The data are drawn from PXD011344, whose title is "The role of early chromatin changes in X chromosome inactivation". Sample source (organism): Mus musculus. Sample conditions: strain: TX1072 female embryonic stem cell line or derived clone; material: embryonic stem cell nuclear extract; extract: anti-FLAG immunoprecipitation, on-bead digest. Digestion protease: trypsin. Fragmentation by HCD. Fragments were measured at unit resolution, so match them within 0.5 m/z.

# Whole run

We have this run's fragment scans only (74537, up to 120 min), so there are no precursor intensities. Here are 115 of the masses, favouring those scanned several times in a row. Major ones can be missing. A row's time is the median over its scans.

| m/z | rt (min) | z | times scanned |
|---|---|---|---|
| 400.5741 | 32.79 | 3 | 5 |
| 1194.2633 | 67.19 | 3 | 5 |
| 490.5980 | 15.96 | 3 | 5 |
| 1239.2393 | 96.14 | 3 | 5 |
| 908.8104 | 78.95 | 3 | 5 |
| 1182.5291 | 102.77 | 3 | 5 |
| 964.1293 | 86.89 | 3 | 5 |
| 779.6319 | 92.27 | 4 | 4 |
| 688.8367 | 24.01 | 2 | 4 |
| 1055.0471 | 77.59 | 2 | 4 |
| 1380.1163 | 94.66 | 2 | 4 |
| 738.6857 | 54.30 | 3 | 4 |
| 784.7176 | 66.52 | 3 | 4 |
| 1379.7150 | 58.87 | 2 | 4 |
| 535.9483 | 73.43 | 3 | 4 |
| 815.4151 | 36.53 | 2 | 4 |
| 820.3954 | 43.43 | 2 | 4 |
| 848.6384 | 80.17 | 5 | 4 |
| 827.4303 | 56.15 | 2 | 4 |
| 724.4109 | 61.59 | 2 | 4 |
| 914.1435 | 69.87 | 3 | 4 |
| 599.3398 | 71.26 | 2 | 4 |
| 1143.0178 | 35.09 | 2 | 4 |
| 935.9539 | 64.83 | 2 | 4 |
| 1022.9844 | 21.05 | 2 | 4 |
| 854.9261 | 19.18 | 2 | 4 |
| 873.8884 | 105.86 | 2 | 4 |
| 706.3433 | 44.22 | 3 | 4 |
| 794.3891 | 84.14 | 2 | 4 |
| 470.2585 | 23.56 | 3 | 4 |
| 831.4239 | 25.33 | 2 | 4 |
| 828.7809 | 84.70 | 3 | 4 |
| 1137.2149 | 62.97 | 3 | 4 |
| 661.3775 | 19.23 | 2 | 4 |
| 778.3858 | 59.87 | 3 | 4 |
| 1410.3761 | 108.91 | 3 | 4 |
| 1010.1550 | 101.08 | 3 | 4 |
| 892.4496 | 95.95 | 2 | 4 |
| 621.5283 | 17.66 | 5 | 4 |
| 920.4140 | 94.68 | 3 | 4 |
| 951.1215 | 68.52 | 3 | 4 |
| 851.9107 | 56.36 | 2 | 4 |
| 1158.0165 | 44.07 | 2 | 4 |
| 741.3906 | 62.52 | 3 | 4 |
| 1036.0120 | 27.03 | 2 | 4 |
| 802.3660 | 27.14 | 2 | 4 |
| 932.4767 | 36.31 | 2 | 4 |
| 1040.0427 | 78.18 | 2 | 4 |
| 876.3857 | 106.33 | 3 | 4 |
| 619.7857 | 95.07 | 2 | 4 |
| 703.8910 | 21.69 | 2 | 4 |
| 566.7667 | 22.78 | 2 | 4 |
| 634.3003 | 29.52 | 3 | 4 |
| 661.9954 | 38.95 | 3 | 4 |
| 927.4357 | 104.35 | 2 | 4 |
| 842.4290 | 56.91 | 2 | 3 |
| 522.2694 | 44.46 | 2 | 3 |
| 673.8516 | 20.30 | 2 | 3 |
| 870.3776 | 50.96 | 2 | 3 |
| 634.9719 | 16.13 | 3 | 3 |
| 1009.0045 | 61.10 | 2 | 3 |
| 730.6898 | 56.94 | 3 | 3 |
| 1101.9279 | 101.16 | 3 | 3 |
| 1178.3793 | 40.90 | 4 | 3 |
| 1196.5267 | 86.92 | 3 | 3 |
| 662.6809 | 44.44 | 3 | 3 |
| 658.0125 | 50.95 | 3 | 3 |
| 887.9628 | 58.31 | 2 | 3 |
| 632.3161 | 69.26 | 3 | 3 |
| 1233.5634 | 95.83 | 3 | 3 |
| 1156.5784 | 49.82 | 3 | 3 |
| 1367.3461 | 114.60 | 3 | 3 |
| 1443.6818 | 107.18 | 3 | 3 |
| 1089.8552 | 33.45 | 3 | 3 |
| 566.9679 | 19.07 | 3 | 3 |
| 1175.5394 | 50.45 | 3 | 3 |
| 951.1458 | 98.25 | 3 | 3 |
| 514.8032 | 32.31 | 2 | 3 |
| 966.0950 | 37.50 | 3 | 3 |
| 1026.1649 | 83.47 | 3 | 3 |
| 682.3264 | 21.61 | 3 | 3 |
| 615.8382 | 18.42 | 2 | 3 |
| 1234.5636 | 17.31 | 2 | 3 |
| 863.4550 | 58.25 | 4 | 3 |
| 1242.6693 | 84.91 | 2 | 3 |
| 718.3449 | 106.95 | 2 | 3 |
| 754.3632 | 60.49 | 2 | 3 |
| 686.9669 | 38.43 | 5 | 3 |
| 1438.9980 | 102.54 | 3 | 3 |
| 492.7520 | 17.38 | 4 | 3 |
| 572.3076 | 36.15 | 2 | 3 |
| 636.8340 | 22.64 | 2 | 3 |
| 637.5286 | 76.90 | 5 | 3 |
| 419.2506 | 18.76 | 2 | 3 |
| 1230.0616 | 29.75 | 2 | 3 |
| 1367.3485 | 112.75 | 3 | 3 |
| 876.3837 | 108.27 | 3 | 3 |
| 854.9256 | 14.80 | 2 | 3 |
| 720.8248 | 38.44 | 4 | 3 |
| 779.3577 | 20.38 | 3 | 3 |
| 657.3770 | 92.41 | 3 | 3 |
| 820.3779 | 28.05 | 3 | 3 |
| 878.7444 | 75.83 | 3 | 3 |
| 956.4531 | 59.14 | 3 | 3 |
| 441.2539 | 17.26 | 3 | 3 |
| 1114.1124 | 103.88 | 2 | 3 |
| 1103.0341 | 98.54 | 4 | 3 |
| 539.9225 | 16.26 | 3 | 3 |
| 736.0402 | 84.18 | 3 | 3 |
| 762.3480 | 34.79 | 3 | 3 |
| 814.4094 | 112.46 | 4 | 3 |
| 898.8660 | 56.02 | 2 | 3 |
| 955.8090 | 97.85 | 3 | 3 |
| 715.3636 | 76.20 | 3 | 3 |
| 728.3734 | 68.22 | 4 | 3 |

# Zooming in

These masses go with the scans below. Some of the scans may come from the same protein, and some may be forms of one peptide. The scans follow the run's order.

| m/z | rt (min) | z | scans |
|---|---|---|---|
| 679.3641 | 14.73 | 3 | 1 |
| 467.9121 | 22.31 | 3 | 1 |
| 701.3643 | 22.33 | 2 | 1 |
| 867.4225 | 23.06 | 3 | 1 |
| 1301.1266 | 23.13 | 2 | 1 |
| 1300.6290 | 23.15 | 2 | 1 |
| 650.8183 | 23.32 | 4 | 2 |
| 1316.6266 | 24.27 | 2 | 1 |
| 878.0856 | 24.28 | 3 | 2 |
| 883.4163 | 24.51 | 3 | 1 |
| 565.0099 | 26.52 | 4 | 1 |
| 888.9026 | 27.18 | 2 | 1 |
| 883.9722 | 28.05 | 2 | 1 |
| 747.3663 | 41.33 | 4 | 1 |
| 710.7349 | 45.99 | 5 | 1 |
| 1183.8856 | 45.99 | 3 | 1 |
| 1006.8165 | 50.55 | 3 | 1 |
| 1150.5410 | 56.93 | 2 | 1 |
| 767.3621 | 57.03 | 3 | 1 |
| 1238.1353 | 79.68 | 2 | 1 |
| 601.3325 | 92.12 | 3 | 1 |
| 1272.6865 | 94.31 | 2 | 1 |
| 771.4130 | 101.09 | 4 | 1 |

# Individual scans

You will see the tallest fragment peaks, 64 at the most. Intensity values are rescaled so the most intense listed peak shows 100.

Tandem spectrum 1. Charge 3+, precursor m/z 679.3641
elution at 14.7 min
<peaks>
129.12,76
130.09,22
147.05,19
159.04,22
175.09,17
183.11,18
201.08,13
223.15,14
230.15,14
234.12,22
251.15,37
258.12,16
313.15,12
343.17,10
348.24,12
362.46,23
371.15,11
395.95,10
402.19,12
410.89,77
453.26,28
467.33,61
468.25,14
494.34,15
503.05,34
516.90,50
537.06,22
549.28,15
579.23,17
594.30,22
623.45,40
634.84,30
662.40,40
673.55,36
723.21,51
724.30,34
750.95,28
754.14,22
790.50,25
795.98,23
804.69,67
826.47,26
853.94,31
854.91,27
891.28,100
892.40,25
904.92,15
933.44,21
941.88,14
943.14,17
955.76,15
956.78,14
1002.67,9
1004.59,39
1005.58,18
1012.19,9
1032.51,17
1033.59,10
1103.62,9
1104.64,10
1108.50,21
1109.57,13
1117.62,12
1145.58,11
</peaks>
Suggested sequence: GGREHGEPLVITKIEEGSK
Reliability: 0.99
Source protein: Protein Shroom2 (Shroom2, A2ALU4)
Fragment assignments:
129.12: y1-H2O
147.05: y1
234.12: y2
362.46: b7++
395.95: y7++
402.19: y4-H2O
410.89: b8++
467.33: b9++
503.05: y9++
516.90: b10++
549.28: y5
594.30: b6
662.40: y6
673.55: prec-H2O+++
723.21: b7
790.50: y7
933.44: b9
1004.59: y9
1005.58: y9 iso1
1032.51: b10
1033.59: b10 iso1
1103.62: y10
1145.58: b11

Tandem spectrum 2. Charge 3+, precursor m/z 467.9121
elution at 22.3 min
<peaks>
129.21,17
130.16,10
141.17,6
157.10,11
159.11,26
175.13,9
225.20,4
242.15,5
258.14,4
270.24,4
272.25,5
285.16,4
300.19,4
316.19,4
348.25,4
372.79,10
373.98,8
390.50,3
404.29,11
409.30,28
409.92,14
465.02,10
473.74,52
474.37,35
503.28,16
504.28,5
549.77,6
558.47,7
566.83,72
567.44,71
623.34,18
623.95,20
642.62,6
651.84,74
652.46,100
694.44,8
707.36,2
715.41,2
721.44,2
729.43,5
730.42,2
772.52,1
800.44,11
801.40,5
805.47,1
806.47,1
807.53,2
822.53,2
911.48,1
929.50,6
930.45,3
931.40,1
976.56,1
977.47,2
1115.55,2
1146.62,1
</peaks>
Suggested sequence: VGLWEASRPGSSR
Reliability: 0.99
Source protein: Protein Shroom2 (Shroom2, A2ALU4)
Fragment assignments:
129.21: a2
157.10: b2
159.11: immonium W
175.13: y1
242.15: a3
270.24: b3
316.19: y9+++
409.30: y8++
465.02: y9-H2O++
473.74: y9++
503.28: y5
504.28: y5 iso1
566.83: y10++
623.34: y11++
651.84: y12++
729.43: y7-NH3
730.42: y7-NH3 iso1
800.44: y8-NH3
801.40: y8-NH3 iso1
929.50: y9-NH3
930.45: y9-NH3 iso1

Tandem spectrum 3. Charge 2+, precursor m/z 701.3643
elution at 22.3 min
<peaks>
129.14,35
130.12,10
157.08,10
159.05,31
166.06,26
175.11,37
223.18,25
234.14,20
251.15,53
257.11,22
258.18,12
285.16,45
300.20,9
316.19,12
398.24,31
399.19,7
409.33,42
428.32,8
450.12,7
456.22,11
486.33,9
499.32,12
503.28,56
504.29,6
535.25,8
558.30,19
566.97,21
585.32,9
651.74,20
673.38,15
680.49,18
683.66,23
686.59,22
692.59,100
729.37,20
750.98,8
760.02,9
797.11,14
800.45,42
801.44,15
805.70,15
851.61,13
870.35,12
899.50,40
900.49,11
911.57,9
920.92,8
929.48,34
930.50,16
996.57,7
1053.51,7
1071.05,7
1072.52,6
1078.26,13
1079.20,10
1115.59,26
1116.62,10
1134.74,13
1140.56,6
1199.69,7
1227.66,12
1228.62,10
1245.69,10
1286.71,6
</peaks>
The same neutral mass as scan 2, at another charge and at about the same time. Recurring here: scan 2's b2, y1, y5, y8++ and y10++.
Suggested sequence: VGLWEASRPGSSR
Reliability: 0.99
Source protein: Protein Shroom2 (Shroom2, A2ALU4)
Fragment assignments:
129.14: a2
157.08: b2
159.05: immonium W
175.11: y1
409.33: y8++
428.32: a4
450.12: b8++
456.22: b4
486.33: y5-NH3
503.28: y5
504.29: y5 iso1
566.97: y10++
585.32: b5
692.59: prec-H2O++
729.37: y7-NH3
800.45: y8-NH3
801.44: y8-NH3 iso1
899.50: b8
900.49: b8 iso1
929.48: y9-NH3
930.50: y9-NH3 iso1
996.57: b9
1053.51: b10
1115.59: y10-NH3
1116.62: y10-NH3 iso1
1140.56: b11
1199.69: a12
1227.66: b12
1228.62: b12 iso1
1245.69: y11

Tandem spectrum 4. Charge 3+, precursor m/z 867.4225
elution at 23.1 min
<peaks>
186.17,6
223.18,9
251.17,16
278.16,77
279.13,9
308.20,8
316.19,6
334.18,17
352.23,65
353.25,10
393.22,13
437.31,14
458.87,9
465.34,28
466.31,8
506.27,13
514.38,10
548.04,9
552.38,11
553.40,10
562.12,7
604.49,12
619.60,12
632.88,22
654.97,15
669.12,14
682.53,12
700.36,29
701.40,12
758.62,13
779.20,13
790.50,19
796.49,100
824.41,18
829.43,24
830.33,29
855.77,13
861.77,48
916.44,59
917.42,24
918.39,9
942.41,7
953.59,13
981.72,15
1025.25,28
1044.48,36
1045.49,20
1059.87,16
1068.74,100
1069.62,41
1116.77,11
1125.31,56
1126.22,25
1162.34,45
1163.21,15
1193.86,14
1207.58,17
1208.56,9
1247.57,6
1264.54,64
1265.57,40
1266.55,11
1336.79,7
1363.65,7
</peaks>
Suggested sequence: LTHLSSGKEIGNVGYQSEGHLDCR
Reliability: 0.99
Source protein: Protein Shroom2 (Shroom2, A2ALU4)
Fragment assignments:
278.16: y2
334.18: b3-H2O
352.23: b3
353.25: b3 iso1
393.22: y3
437.31: a4
458.87: y8++
465.34: b4
466.31: b4 iso1
506.27: y4
552.38: b5
604.49: y10++
619.60: b12++
632.88: y11++
654.97: y18+++
669.12: b13++
682.53: y12++
700.36: y6
701.40: y6 iso1
779.20: b15++
796.49: y22+++ or a8
824.41: b8 or y15++
829.43: y7
861.77: prec-H2O+++
916.44: y8
917.42: y8 iso1
953.59: b9
981.72: y18++
1025.25: y19++
1044.48: y9
1045.49: y9 iso1
1068.74: y20++
1125.31: y21++
1162.34: b22++
1193.86: y22++
1207.58: y10
1208.56: y10 iso1
1247.57: y11-NH3
1264.54: y11
1265.57: y11 iso1
1336.79: b13
1363.65: y12

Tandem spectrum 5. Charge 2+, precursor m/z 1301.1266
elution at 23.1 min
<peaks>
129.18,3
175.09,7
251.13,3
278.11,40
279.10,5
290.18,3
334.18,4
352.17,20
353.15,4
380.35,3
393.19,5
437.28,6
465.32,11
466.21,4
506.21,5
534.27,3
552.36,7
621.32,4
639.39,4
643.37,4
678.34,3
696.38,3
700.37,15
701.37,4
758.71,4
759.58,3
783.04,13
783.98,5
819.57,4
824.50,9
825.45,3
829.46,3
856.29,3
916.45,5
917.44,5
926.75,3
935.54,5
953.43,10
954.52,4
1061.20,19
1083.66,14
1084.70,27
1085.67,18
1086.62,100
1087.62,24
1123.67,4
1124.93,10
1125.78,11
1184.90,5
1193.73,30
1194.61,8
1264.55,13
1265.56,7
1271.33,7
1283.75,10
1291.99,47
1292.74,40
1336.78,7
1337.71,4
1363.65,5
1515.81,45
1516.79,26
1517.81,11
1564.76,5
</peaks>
Suggested sequence: LTHLSSGKEIGNVGYQSEGHLDCR at M+1
Reliability: 0.80
Alternatives: something else 0.20
Source protein: Protein Shroom2 (Shroom2, A2ALU4), if the peptide is right
Fragment assignments:
175.09: y1
278.11: y2
334.18: b3-H2O
352.17: b3
353.15: b3 iso1
393.19: y3
437.28: a4
465.32: b4
466.21: b4 iso1
506.21: y4
534.27: b5-H2O
552.36: b5
621.32: b6-H2O
639.39: b6
643.37: y5
678.34: b7-H2O
696.38: b7
700.37: y6
701.37: y6 iso1
824.50: b8
825.45: b8 iso1
829.46: y7
916.45: y8
935.54: b9-H2O
953.43: b9
954.52: b9 iso1
1123.67: b11
1124.93: y21++
1193.73: y22++
1264.55: y11
1265.56: y11 iso1
1291.99: prec-H2O++
1336.78: b13
1337.71: b13 iso1
1363.65: y12

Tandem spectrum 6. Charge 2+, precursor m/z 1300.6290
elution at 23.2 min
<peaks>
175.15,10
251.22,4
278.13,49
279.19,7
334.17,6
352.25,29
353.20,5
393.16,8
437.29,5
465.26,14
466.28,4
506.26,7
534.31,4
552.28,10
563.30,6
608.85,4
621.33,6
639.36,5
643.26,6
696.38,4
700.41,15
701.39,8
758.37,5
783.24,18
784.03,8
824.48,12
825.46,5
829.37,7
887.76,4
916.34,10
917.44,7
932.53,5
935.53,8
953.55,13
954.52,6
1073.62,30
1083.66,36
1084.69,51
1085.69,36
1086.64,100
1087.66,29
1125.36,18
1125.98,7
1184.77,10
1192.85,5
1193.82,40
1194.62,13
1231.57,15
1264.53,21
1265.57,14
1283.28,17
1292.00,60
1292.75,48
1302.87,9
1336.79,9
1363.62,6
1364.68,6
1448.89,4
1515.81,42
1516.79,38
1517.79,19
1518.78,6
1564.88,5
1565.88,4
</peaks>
Same neutral mass as scan 4, at another charge and at about the same time. Shared peaks include scan 4's y4, y6, y7, y8, y11, y12, y21++ and y22++.
Suggested sequence: LTHLSSGKEIGNVGYQSEGHLDCR
Reliability: 0.99
Source protein: Protein Shroom2 (Shroom2, A2ALU4)
Fragment assignments:
175.15: y1
278.13: y2
334.17: b3-H2O
352.25: b3
353.20: b3 iso1
393.16: y3
437.29: a4
465.26: b4
466.28: b4 iso1
506.26: y4
534.31: b5-H2O
552.28: b5
621.33: b6-H2O
639.36: b6
643.26: y5
696.38: b7
700.41: y6
701.39: y6 iso1
824.48: b8
825.46: b8 iso1
829.37: y7
916.34: y8
917.44: y8 iso1
935.53: b9-H2O
953.55: b9
954.52: b9 iso1
1125.36: y21++
1184.77: y22-H2O++
1193.82: y22++
1264.53: y11
1265.57: y11 iso1
1292.00: prec-H2O++
1336.79: b13
1363.62: y12
1364.68: y12 iso1

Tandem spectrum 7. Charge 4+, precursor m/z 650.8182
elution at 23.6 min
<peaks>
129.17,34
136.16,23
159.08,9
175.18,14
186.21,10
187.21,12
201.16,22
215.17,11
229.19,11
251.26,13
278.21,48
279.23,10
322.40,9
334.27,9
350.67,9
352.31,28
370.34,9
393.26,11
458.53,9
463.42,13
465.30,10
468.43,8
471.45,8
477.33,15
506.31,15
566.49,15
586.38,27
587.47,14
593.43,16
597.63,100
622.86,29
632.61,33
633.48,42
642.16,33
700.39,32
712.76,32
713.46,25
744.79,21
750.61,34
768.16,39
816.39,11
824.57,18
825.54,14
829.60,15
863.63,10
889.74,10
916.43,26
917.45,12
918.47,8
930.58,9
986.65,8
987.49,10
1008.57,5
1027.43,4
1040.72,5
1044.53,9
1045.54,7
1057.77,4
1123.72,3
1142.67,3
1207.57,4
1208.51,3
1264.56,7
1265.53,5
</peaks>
The same neutral mass as scan 6, at another charge and at about the same time. Recurring here: that scan's b4, y1, y2, y3, y4, y6, y8 and y11.
Suggested sequence: LTHLSSGKEIGNVGYQSEGHLDCR
Reliability: 0.99
Source protein: Protein Shroom2 (Shroom2, A2ALU4)
Fragment assignments:
136.16: immonium Y
175.18: y1
187.21: a2
215.17: b2
278.21: y2
322.40: y5++
334.27: b3-H2O
352.31: b3
393.26: y3
465.30: b4
477.33: b9++
506.31: y4
700.39: y6
712.76: y20+++
750.61: y21+++
768.16: y14++
824.57: b8 or y15++
916.43: y8
917.45: y8 iso1
1027.43: y9-NH3
1044.53: y9
1045.54: y9 iso1
1123.72: b11
1207.57: y10
1208.51: y10 iso1
1264.56: y11
1265.53: y11 iso1

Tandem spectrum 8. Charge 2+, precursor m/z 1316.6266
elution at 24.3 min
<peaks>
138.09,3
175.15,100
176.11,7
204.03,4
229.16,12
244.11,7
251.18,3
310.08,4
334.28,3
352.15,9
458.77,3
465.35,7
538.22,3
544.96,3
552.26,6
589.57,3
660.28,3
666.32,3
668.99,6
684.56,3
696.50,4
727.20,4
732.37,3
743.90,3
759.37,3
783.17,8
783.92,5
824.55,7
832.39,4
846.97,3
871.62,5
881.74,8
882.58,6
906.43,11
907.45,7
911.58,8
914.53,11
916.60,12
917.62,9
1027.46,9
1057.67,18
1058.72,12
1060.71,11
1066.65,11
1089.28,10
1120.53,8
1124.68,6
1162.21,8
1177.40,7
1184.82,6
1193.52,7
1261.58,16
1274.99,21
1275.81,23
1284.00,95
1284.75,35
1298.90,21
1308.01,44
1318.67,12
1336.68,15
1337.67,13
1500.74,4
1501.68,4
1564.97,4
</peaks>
Suggested sequence: LTHLSSGKEIGNVGYQSEGHLDC[+31.9898]R
Reliability: 0.40
Alternatives: something else 0.60
Source protein: Protein Shroom2 (Shroom2, A2ALU4), if the peptide is right
Fragment assignments:
175.15: y1
310.08: y2
334.28: b3-H2O
352.15: b3
465.35: b4
538.22: y4
552.26: b5
696.50: b7
732.37: y6
783.92: y14++
824.55: b8
1066.65: b10
1308.01: prec-H2O++
1318.67: b13-H2O
1336.68: b13
1337.67: b13 iso1

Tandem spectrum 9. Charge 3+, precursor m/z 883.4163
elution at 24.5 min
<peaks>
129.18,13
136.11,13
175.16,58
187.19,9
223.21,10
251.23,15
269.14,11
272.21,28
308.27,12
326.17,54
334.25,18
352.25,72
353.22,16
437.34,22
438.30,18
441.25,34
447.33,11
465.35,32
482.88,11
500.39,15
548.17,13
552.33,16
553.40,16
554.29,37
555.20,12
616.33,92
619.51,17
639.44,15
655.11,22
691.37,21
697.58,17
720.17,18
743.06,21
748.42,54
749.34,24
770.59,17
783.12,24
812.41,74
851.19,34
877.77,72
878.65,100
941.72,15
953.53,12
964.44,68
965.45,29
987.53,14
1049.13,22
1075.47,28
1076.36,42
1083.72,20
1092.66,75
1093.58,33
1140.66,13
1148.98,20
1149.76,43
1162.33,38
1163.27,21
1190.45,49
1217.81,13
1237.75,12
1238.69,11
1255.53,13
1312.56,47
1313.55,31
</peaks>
Relative to scan 4, this peptide measures about 47.98 Da heavier. The peaks in common include scan 4's b3, b4, b5, b9, b12++ and b22++. Moved by the same mass: that scan's y2 to 326.17, y3 to 441.25, y4 to 554.29, y6 to 748.42, y8 to 964.44.
Suggested sequence: LTHLSSGKEIGNVGYQSEGHLDC[+47.9847]R
Reliability: 0.90
Source protein: Protein Shroom2 (Shroom2, A2ALU4)
Fragment assignments:
136.11: immonium Y
175.16: y1
187.19: a2
326.17: y2
334.25: b3-H2O
352.25: b3
353.22: b3 iso1
437.34: a4
441.25: y3
447.33: b4-H2O
465.35: b4
482.88: y8++
552.33: b5
554.29: y4
555.20: y4 iso1
619.51: b12++
639.44: b6
691.37: y5
697.58: b14++ or y12-H2O++
748.42: y6
749.34: y6 iso1
783.12: y14-H2O++
812.41: y22+++
877.77: prec-H2O+++
953.53: b9
964.44: y8
965.45: y8 iso1
1049.13: y19++
1075.47: y9-NH3
1083.72: y20-H2O++
1092.66: y20++
1148.98: y21++
1162.33: b22++
1217.81: y22++
1237.75: b12 or b23++
1255.53: y10
1312.56: y11
1313.55: y11 iso1

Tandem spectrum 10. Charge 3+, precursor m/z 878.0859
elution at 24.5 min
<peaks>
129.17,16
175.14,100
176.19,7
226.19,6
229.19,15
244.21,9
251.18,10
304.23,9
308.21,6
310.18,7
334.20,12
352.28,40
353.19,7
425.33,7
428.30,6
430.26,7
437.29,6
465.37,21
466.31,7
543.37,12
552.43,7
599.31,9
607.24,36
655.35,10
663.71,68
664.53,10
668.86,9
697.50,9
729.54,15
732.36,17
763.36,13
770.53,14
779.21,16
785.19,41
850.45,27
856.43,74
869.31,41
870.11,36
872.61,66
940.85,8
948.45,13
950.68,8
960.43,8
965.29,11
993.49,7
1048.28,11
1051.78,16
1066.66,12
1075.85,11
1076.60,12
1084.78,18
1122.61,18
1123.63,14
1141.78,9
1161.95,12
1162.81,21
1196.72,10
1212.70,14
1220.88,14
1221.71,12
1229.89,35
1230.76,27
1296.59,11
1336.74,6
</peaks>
Relative to scan 4, this peptide measures about 31.99 Da heavier. Recurring here: scan 4's b3, b4, b5, b13, b13++, b15++ and b22++. Shifted by that mass: scan 4's y2 to 310.18, y3 to 425.33, y6 to 732.36, y8 to 948.45, y9 to 1076.60.
Suggested sequence: LTHLSSGKEIGNVGYQSEGHLDC[+31.9898]R
Reliability: 0.90
Source protein: Protein Shroom2 (Shroom2, A2ALU4)
Fragment assignments:
175.14: y1
310.18: y2
334.20: b3-H2O
352.28: b3
353.19: b3 iso1
425.33: y3
437.29: a4
465.37: b4
466.31: b4 iso1
552.43: b5
668.86: b13++
697.50: b14++
732.36: y6
779.21: b15++
948.45: y8
1048.28: b20++
1066.66: b10
1076.60: y9
1084.78: y20++
1161.95: b22++
1229.89: b23++
1296.59: y11
1336.74: b13

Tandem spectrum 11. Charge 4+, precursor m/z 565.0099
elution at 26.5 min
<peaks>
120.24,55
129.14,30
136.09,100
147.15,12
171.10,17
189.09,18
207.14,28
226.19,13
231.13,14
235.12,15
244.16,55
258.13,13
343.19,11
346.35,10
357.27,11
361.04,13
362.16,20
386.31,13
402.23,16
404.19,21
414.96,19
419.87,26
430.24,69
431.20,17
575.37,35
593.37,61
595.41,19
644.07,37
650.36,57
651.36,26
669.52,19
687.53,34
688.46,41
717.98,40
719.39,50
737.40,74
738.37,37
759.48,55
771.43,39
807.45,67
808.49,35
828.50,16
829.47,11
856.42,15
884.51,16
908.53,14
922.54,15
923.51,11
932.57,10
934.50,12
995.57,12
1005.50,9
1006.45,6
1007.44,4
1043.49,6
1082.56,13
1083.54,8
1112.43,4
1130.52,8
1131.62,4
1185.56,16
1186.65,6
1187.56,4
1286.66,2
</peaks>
Suggested sequence: RDSAYGSFSTCSSTPDHTLPK
Reliability: 0.99
Source protein: Protein Shroom2 (Shroom2, A2ALU4)
Fragment assignments:
120.24: immonium F
129.14: a1 or y1-H2O
136.09: immonium Y
147.15: y1
226.19: y2-H2O
244.16: y2 or a2
357.27: y3
402.23: a4
404.19: y7++
430.24: b4
431.20: b4 iso1
575.37: b5-H2O
593.37: y11++ or b5
595.41: y5
644.07: y12++
650.36: b6
651.36: b6 iso1
687.53: y13++
719.39: b7-H2O
737.40: b7
738.37: b7 iso1
807.45: y7
808.49: y7 iso1
856.42: a8
884.51: b8
908.53: y8
995.57: y9
1082.56: y10
1083.54: y10 iso1
1185.56: y11
1186.65: y11 iso1
1286.66: y12

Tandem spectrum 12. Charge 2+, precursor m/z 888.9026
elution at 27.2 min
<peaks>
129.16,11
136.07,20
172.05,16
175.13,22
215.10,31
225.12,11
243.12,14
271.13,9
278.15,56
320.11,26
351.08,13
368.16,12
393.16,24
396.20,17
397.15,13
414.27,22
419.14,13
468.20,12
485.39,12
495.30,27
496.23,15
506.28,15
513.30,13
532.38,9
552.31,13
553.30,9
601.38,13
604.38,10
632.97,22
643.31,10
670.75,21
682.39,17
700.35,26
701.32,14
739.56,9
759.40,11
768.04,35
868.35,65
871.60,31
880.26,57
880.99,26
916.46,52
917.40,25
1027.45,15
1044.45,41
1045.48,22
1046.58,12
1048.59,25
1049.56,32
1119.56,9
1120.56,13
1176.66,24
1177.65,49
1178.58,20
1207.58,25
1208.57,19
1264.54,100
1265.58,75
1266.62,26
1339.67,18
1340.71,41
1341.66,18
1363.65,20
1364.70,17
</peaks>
Compared with scan 6, the neutral mass is about 823.45 Da lighter. The peaks in common include scan 6's y2, y3, y4, y5, y6, y8, y11 and y12. Moved by the same mass: that scan's b13 to 513.30 (b5 here).
Suggested sequence: EIGNVGYQSEGHLDCR
Reliability: 0.99
Source protein: Protein Shroom2 (Shroom2, A2ALU4)
Fragment assignments:
136.07: immonium Y
175.13: y1
215.10: a2
225.12: b2-H2O
243.12: b2
278.15: y2
393.16: y3
396.20: b4-H2O
414.27: b4
485.39: a5
495.30: b5-H2O
506.28: y4
513.30: b5
552.31: b6-H2O
604.38: y10++
632.97: y11++
643.31: y5
682.39: y12++ or y6-H2O
700.35: y6
701.32: y6 iso1
739.56: y13++
768.04: y14++
880.26: prec-H2O++
916.46: y8
917.40: y8 iso1
1027.45: y9-NH3
1044.45: y9
1045.48: y9 iso1
1207.58: y10
1208.57: y10 iso1
1264.54: y11
1265.58: y11 iso1
1363.65: y12
1364.70: y12 iso1

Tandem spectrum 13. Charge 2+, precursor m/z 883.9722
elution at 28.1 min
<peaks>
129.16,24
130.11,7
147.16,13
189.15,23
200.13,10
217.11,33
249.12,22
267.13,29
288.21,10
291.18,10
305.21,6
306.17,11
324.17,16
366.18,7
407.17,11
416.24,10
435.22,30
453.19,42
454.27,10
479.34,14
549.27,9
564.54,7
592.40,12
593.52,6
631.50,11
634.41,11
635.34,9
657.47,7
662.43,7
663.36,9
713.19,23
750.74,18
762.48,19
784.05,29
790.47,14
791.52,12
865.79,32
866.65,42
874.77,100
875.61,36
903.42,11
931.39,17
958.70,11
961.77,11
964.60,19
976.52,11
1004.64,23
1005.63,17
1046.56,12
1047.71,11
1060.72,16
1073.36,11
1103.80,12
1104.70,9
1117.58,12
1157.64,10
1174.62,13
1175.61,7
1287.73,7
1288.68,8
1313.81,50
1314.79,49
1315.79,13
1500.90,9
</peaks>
Suggested sequence: EHGEPLVITKIEEGSK at M+1
Reliability: 0.99
Source protein: Protein Shroom2 (Shroom2, A2ALU4)
Fragment assignments:
129.16: y1-H2O
147.16: y1
249.12: b2-H2O
267.13: b2
291.18: y3
306.17: b3-H2O
324.17: b3
435.22: b4-H2O
453.19: b4
454.27: b4 iso1
549.27: y5
657.47: y12++
662.43: y6
663.36: b6
750.74: y14++
762.48: b7
790.47: y7
874.77: prec-H2O++
976.52: b9
1004.64: y9
1005.63: y9 iso1
1103.80: y10
1313.81: y12
1314.79: y12 iso1

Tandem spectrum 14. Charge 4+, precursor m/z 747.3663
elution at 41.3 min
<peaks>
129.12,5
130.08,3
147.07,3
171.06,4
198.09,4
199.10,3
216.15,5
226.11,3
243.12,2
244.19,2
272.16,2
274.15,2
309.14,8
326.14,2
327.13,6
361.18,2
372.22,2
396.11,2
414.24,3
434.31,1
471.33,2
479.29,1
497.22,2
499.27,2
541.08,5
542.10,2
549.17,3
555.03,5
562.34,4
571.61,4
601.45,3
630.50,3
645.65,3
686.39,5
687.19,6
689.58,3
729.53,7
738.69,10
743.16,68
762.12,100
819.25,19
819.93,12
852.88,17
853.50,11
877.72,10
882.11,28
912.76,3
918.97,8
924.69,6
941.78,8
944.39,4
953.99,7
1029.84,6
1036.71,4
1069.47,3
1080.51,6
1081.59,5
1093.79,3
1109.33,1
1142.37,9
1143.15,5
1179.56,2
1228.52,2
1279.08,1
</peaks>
Suggested sequence: QSQSTGDPQGLQDRPSCFIPRVPGNSSK
Reliability: 0.90
Source protein: Protein Shroom2 (Shroom2, A2ALU4)
Fragment assignments:
129.12: y1-H2O
147.07: y1
198.09: b2-H2O
326.14: b3-H2O
327.13: b3-NH3
471.33: y9++
601.45: y11++
743.16: prec-H2O++++
762.12: y21+++
819.25: y23+++
852.88: y24+++
882.11: y25+++
944.39: y17++
1093.79: y20++
1142.37: y21++

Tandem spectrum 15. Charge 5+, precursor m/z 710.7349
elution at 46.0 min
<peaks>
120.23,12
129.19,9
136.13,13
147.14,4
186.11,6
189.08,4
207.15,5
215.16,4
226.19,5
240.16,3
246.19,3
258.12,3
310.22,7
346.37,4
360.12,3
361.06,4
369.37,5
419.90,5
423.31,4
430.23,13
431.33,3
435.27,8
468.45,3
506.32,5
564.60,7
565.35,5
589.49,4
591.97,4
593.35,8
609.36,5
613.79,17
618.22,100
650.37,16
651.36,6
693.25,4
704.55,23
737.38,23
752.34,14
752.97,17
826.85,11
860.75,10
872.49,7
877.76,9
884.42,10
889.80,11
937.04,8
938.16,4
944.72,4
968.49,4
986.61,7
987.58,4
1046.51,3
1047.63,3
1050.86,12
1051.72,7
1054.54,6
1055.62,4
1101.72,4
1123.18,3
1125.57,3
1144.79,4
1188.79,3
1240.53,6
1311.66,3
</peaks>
Relative to scan 11, this peptide measures about 1292.63 Da heavier. Shared peaks include scan 11's b4, b7, b8 and y1. Moved by the same mass, divided by the ion's charge: that scan's y7++ to 1050.86 (y19++ here).
Suggested sequence: RDSAYGSFSTCSSTPDHTLPKADASSTENILYK
Reliability: 0.99
Source protein: Protein Shroom2 (Shroom2, A2ALU4)
Fragment assignments:
120.23: immonium F
129.19: a1
136.13: immonium Y
147.14: y1
310.22: y2
369.37: b7++
423.31: y3
430.23: b4
431.33: b4 iso1
593.35: b5
650.37: b6 or y5
704.55: b20+++
737.38: b7
826.85: y23+++ or b24-H2O+++
860.75: y24+++
884.42: b8
889.80: y25+++
944.72: y17++
1050.86: y19++
1125.57: y10
1144.79: y21++
1311.66: y12

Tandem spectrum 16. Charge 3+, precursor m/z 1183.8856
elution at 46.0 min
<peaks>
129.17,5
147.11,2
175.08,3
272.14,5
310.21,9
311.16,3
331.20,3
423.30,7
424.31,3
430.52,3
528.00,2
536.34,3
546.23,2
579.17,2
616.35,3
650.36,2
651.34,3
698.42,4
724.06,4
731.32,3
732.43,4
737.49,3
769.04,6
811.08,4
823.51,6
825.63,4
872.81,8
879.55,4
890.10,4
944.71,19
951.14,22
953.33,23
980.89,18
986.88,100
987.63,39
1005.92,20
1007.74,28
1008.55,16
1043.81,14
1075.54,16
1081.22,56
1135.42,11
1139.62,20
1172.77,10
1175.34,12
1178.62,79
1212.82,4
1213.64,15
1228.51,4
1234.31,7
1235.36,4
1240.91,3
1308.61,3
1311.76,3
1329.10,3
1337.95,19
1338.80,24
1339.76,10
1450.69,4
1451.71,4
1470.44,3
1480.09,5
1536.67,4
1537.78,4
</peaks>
Same neutral mass as scan 15, in a different charge state and at about the same time. The peaks in common include that scan's b7, y1, y2, y3, y12 and y17++.
Suggested sequence: RDSAYGSFSTCSSTPDHTLPKADASSTENILYK
Reliability: 0.99
Source protein: Protein Shroom2 (Shroom2, A2ALU4)
Fragment assignments:
147.11: y1
272.14: b2
310.21: y2
331.20: a3
423.30: y3
424.31: y3 iso1
536.34: y4
737.49: b7
769.04: y14++
825.63: y15++
944.71: y17++
951.14: b18++
953.33: b9-H2O
986.88: y28+++
1005.92: b29+++
1007.74: b19++
1081.22: b31+++
1175.34: b11
1311.76: y12
1536.67: y14
1537.78: y14 iso1

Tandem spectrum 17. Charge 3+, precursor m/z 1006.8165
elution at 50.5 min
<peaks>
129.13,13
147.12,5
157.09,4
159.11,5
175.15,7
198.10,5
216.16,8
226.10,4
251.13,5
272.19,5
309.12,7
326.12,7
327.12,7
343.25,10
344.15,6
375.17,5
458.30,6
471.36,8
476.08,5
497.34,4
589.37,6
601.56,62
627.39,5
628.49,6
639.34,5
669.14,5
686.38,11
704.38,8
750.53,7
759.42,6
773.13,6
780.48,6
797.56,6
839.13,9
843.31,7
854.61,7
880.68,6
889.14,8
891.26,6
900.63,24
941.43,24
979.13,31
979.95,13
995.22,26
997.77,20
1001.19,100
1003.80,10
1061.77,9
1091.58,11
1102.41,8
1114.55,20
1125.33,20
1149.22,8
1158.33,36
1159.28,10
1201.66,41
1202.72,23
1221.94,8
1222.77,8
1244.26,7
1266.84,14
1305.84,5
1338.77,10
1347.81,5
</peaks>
Suggested sequence: QSQSTGDPQGLQDRPSC[+31.9898]FIPRVPGNSSK
Reliability: 0.35
Alternatives: something else 0.65
Source protein: Protein Shroom2 (Shroom2, A2ALU4), if the peptide is right
Fragment assignments:
129.13: y1-H2O
147.12: y1
198.10: b2-H2O
216.16: b2 or y2-H2O
326.12: b3-H2O
471.36: y9++
601.56: y11++
686.38: b7-H2O
704.38: b7
839.13: y15++
941.43: y9
1001.19: prec-H2O+++
1149.22: y21-H2O++
1158.33: y21++
1201.66: y11
1202.72: y11 iso1
1244.26: y23++

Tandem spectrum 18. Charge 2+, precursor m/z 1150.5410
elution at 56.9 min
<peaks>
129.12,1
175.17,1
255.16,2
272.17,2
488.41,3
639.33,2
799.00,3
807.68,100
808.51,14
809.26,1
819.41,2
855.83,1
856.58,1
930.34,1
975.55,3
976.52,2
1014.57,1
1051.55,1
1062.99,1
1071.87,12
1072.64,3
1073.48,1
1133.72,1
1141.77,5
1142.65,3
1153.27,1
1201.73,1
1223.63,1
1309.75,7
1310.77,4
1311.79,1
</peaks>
Suggested sequence: [-17.0265]-QSQSTGDPQGLQDRPSCFIPR
Reliability: 0.90
Source protein: Protein Shroom2 (Shroom2, A2ALU4)
Fragment assignments:
175.17: y1
272.17: y2
807.68: y14++
819.41: y7
975.55: y8
976.52: y8 iso1
1141.77: prec-H2O++

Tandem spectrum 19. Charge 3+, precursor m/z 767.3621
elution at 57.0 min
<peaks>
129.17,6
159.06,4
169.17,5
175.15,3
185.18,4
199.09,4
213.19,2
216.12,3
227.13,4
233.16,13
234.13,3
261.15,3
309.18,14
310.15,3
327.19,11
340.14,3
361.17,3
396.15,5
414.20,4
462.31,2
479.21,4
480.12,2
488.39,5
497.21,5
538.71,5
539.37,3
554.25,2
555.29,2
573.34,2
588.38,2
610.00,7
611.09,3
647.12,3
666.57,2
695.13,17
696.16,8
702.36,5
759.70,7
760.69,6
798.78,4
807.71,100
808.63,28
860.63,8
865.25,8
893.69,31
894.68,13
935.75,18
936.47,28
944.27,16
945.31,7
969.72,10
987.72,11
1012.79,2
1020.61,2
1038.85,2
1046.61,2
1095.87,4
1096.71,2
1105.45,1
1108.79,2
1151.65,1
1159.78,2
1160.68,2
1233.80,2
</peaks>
Suggested sequence: [-17.0265]-QSQSTGDPQGLQDRPSCFIPR
Reliability: 0.99
Source protein: Protein Shroom2 (Shroom2, A2ALU4)
Fragment assignments:
175.15: y1
199.09: b2
309.18: b3-H2O
327.19: b3
396.15: b4-H2O
414.20: b4
488.39: y8++
497.21: b5-H2O
610.00: y10++
666.57: y11++
695.13: y12++
807.71: y14++
865.25: y15++
893.69: y16++
944.27: y17++
987.72: y18++

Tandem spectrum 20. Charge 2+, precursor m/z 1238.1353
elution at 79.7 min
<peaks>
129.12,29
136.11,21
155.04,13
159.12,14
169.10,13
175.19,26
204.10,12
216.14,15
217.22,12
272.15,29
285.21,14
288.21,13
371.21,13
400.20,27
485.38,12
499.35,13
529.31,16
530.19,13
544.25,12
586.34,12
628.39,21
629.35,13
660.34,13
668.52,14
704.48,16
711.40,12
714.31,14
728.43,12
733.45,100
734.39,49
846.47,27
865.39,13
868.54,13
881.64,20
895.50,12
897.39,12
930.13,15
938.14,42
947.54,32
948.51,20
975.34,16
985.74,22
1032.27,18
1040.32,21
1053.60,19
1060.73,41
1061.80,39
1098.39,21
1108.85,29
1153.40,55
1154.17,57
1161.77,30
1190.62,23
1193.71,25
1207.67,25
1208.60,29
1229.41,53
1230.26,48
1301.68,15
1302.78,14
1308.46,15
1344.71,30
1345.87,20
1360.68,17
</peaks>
Suggested sequence: GPPFSDLASMQHFITLPHVQPR
Reliability: 0.99
Source protein: Protein Shroom2 (Shroom2, A2ALU4)
Fragment assignments:
155.04: b2
175.19: y1
272.15: y2
371.21: a4
400.20: y3
499.35: y4
714.31: b7
733.45: y6
734.39: y6 iso1
846.47: y7
881.64: y15++
938.14: y16++
947.54: y8
948.51: y8 iso1
1060.73: y9
1190.62: y10-NH3
1207.67: y10
1229.41: prec-H2O++
1344.71: y11
1345.87: y11 iso1

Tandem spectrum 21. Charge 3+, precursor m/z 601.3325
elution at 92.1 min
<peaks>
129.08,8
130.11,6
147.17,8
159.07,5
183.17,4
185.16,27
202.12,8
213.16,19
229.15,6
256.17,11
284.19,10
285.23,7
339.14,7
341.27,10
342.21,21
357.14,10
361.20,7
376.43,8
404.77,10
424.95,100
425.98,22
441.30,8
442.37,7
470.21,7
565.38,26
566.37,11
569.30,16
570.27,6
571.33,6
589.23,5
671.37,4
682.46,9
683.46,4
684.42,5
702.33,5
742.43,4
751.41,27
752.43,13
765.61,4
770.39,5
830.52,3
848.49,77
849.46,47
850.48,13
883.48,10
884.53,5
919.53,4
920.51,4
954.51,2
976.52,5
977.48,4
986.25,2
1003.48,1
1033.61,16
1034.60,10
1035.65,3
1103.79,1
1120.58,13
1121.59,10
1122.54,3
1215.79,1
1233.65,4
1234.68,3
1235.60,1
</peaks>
Suggested sequence: LVEVQLSGGAPWGFTLK
Reliability: 0.99
Source protein: Protein Shroom2 (Shroom2, A2ALU4)
Fragment assignments:
129.08: y1-H2O
147.17: y1
159.07: immonium W
185.16: a2
213.16: b2
342.21: b3
361.20: y3
376.43: y6++
404.77: b8-H2O++
424.95: y7++
441.30: b4
565.38: y5
566.37: y5 iso1
569.30: b5
570.27: b5 iso1
682.46: b6
683.46: b6 iso1
751.41: y6
830.52: y7-H2O
848.49: y7
849.46: y7 iso1
883.48: b9
884.53: b9 iso1
919.53: y8
954.51: b10
976.52: y9
1033.61: y10 or b11-H2O
1120.58: y11
1121.59: y11 iso1
1233.65: y12
1234.68: y12 iso1

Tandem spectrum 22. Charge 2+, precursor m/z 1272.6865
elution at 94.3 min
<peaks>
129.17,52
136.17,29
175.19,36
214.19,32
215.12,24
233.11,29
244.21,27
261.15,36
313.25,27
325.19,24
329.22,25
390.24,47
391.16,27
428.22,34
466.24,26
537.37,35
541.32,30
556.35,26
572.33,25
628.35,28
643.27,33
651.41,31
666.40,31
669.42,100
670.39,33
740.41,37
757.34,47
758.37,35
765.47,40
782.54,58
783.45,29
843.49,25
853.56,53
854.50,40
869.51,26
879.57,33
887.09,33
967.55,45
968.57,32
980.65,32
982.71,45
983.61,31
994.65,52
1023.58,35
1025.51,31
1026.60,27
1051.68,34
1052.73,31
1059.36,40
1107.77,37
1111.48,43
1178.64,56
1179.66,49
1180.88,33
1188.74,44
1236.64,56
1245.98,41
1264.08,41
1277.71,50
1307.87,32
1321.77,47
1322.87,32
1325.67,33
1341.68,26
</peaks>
Suggested sequence: AAAVDKLLAGDEIVAINDVSLSGFR
Reliability: 0.99
Source protein: Protein Shroom2 (Shroom2, A2ALU4)
Fragment assignments:
175.19: y1
214.19: b3
313.25: b4
428.22: b5
466.24: y4
556.35: b6
651.41: b7-H2O
666.40: y6
669.42: b7
670.39: b7 iso1
765.47: y7
782.54: b8
783.45: b8 iso1
853.56: b9
994.65: y9
1025.51: b11
1059.36: y20++
1178.64: y11
1179.66: y11 iso1
1264.08: prec-H2O++
1277.71: y12

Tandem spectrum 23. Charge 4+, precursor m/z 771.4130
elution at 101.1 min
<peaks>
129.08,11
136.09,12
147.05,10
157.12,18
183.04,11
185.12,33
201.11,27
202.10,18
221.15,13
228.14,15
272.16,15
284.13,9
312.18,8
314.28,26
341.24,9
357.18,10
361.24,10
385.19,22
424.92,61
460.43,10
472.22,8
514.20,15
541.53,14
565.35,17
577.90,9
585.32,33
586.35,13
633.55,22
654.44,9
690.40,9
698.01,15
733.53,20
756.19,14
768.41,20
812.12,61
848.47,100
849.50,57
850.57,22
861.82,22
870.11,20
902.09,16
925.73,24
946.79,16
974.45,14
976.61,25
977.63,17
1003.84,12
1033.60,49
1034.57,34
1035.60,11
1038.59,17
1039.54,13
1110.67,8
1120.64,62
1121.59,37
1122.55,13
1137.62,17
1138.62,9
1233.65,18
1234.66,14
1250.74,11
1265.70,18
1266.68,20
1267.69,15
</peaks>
Against scan 21, the neutral mass is about 1280.65 Da heavier. Recurring here: that scan's y1, y3, y5, y7, y7++, y9, y11 and y12.
Suggested sequence: LAEAEAPATDGVRLVEVQLSGGAPWGFTLK
Reliability: 0.99
Source protein: Protein Shroom2 (Shroom2, A2ALU4)
Fragment assignments:
147.05: y1
157.12: a2
185.12: b2
314.28: b3
361.24: y3
385.19: b4
424.92: y7++
460.43: y8++
514.20: b5
565.35: y5
585.32: b6
586.35: b6 iso1
698.01: b14++
812.12: b16++
848.47: y7
849.50: y7 iso1
861.82: b17++
925.73: b18++
976.61: y9
977.63: y9 iso1
1033.60: y10
1034.57: y10 iso1
1120.64: y11
1121.59: y11 iso1
1233.65: y12
1234.66: y12 iso1
1250.74: b25-H2O++

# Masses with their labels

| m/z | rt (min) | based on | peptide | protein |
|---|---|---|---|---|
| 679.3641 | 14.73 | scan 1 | GGREHGEPLVITKIEEGSK | Shroom2 |
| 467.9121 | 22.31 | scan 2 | VGLWEASRPGSSR | Shroom2 |
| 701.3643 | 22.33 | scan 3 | VGLWEASRPGSSR | Shroom2 |
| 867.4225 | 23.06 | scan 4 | LTHLSSGKEIGNVGYQSEGHLDCR | Shroom2 |
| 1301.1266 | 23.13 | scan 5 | LTHLSSGKEIGNVGYQSEGHLDCR at M+1 (uncertain) | Shroom2, if the peptide is right |
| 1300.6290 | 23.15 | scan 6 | LTHLSSGKEIGNVGYQSEGHLDCR | Shroom2 |
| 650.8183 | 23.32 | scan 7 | LTHLSSGKEIGNVGYQSEGHLDCR | Shroom2 |
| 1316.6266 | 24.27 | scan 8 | LTHLSSGKEIGNVGYQSEGHLDC[+31.9898]R (only a guess) | Shroom2, if the peptide is right |
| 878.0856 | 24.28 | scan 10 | LTHLSSGKEIGNVGYQSEGHLDC[+31.9898]R | Shroom2 |
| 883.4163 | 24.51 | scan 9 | LTHLSSGKEIGNVGYQSEGHLDC[+47.9847]R | Shroom2 |
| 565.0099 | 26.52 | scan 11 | RDSAYGSFSTCSSTPDHTLPK | Shroom2 |
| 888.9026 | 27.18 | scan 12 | EIGNVGYQSEGHLDCR | Shroom2 |
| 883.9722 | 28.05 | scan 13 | EHGEPLVITKIEEGSK at M+1 | Shroom2 |
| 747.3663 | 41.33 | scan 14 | QSQSTGDPQGLQDRPSCFIPRVPGNSSK | Shroom2 |
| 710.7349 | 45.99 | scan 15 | RDSAYGSFSTCSSTPDHTLPKADASSTENILYK | Shroom2 |
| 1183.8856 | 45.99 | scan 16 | RDSAYGSFSTCSSTPDHTLPKADASSTENILYK | Shroom2 |
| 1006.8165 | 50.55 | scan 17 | QSQSTGDPQGLQDRPSC[+31.9898]FIPRVPGNSSK (only a guess) | Shroom2, if the peptide is right |
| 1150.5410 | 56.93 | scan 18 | [-17.0265]-QSQSTGDPQGLQDRPSCFIPR | Shroom2 |
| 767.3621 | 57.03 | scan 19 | [-17.0265]-QSQSTGDPQGLQDRPSCFIPR | Shroom2 |
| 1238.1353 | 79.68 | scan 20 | GPPFSDLASMQHFITLPHVQPR | Shroom2 |
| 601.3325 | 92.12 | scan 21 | LVEVQLSGGAPWGFTLK | Shroom2 |
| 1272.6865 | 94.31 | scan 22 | AAAVDKLLAGDEIVAINDVSLSGFR | Shroom2 |
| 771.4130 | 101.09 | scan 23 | LAEAEAPATDGVRLVEVQLSGGAPWGFTLK | Shroom2 |

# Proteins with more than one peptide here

- Scans 1, 2, 3, 4, 6, 7, 9, 10, 11, 12, 13, 14, 15, 16, 18, 19, 20, 21, 22 and 23: 13 peptides of Protein Shroom2 (Shroom2, A2ALU4). These scans cover residues 13-86, 211-284, 343-364 and 378-401 of its 1481 residues. Scans 5, 8 and 17 may belong here too.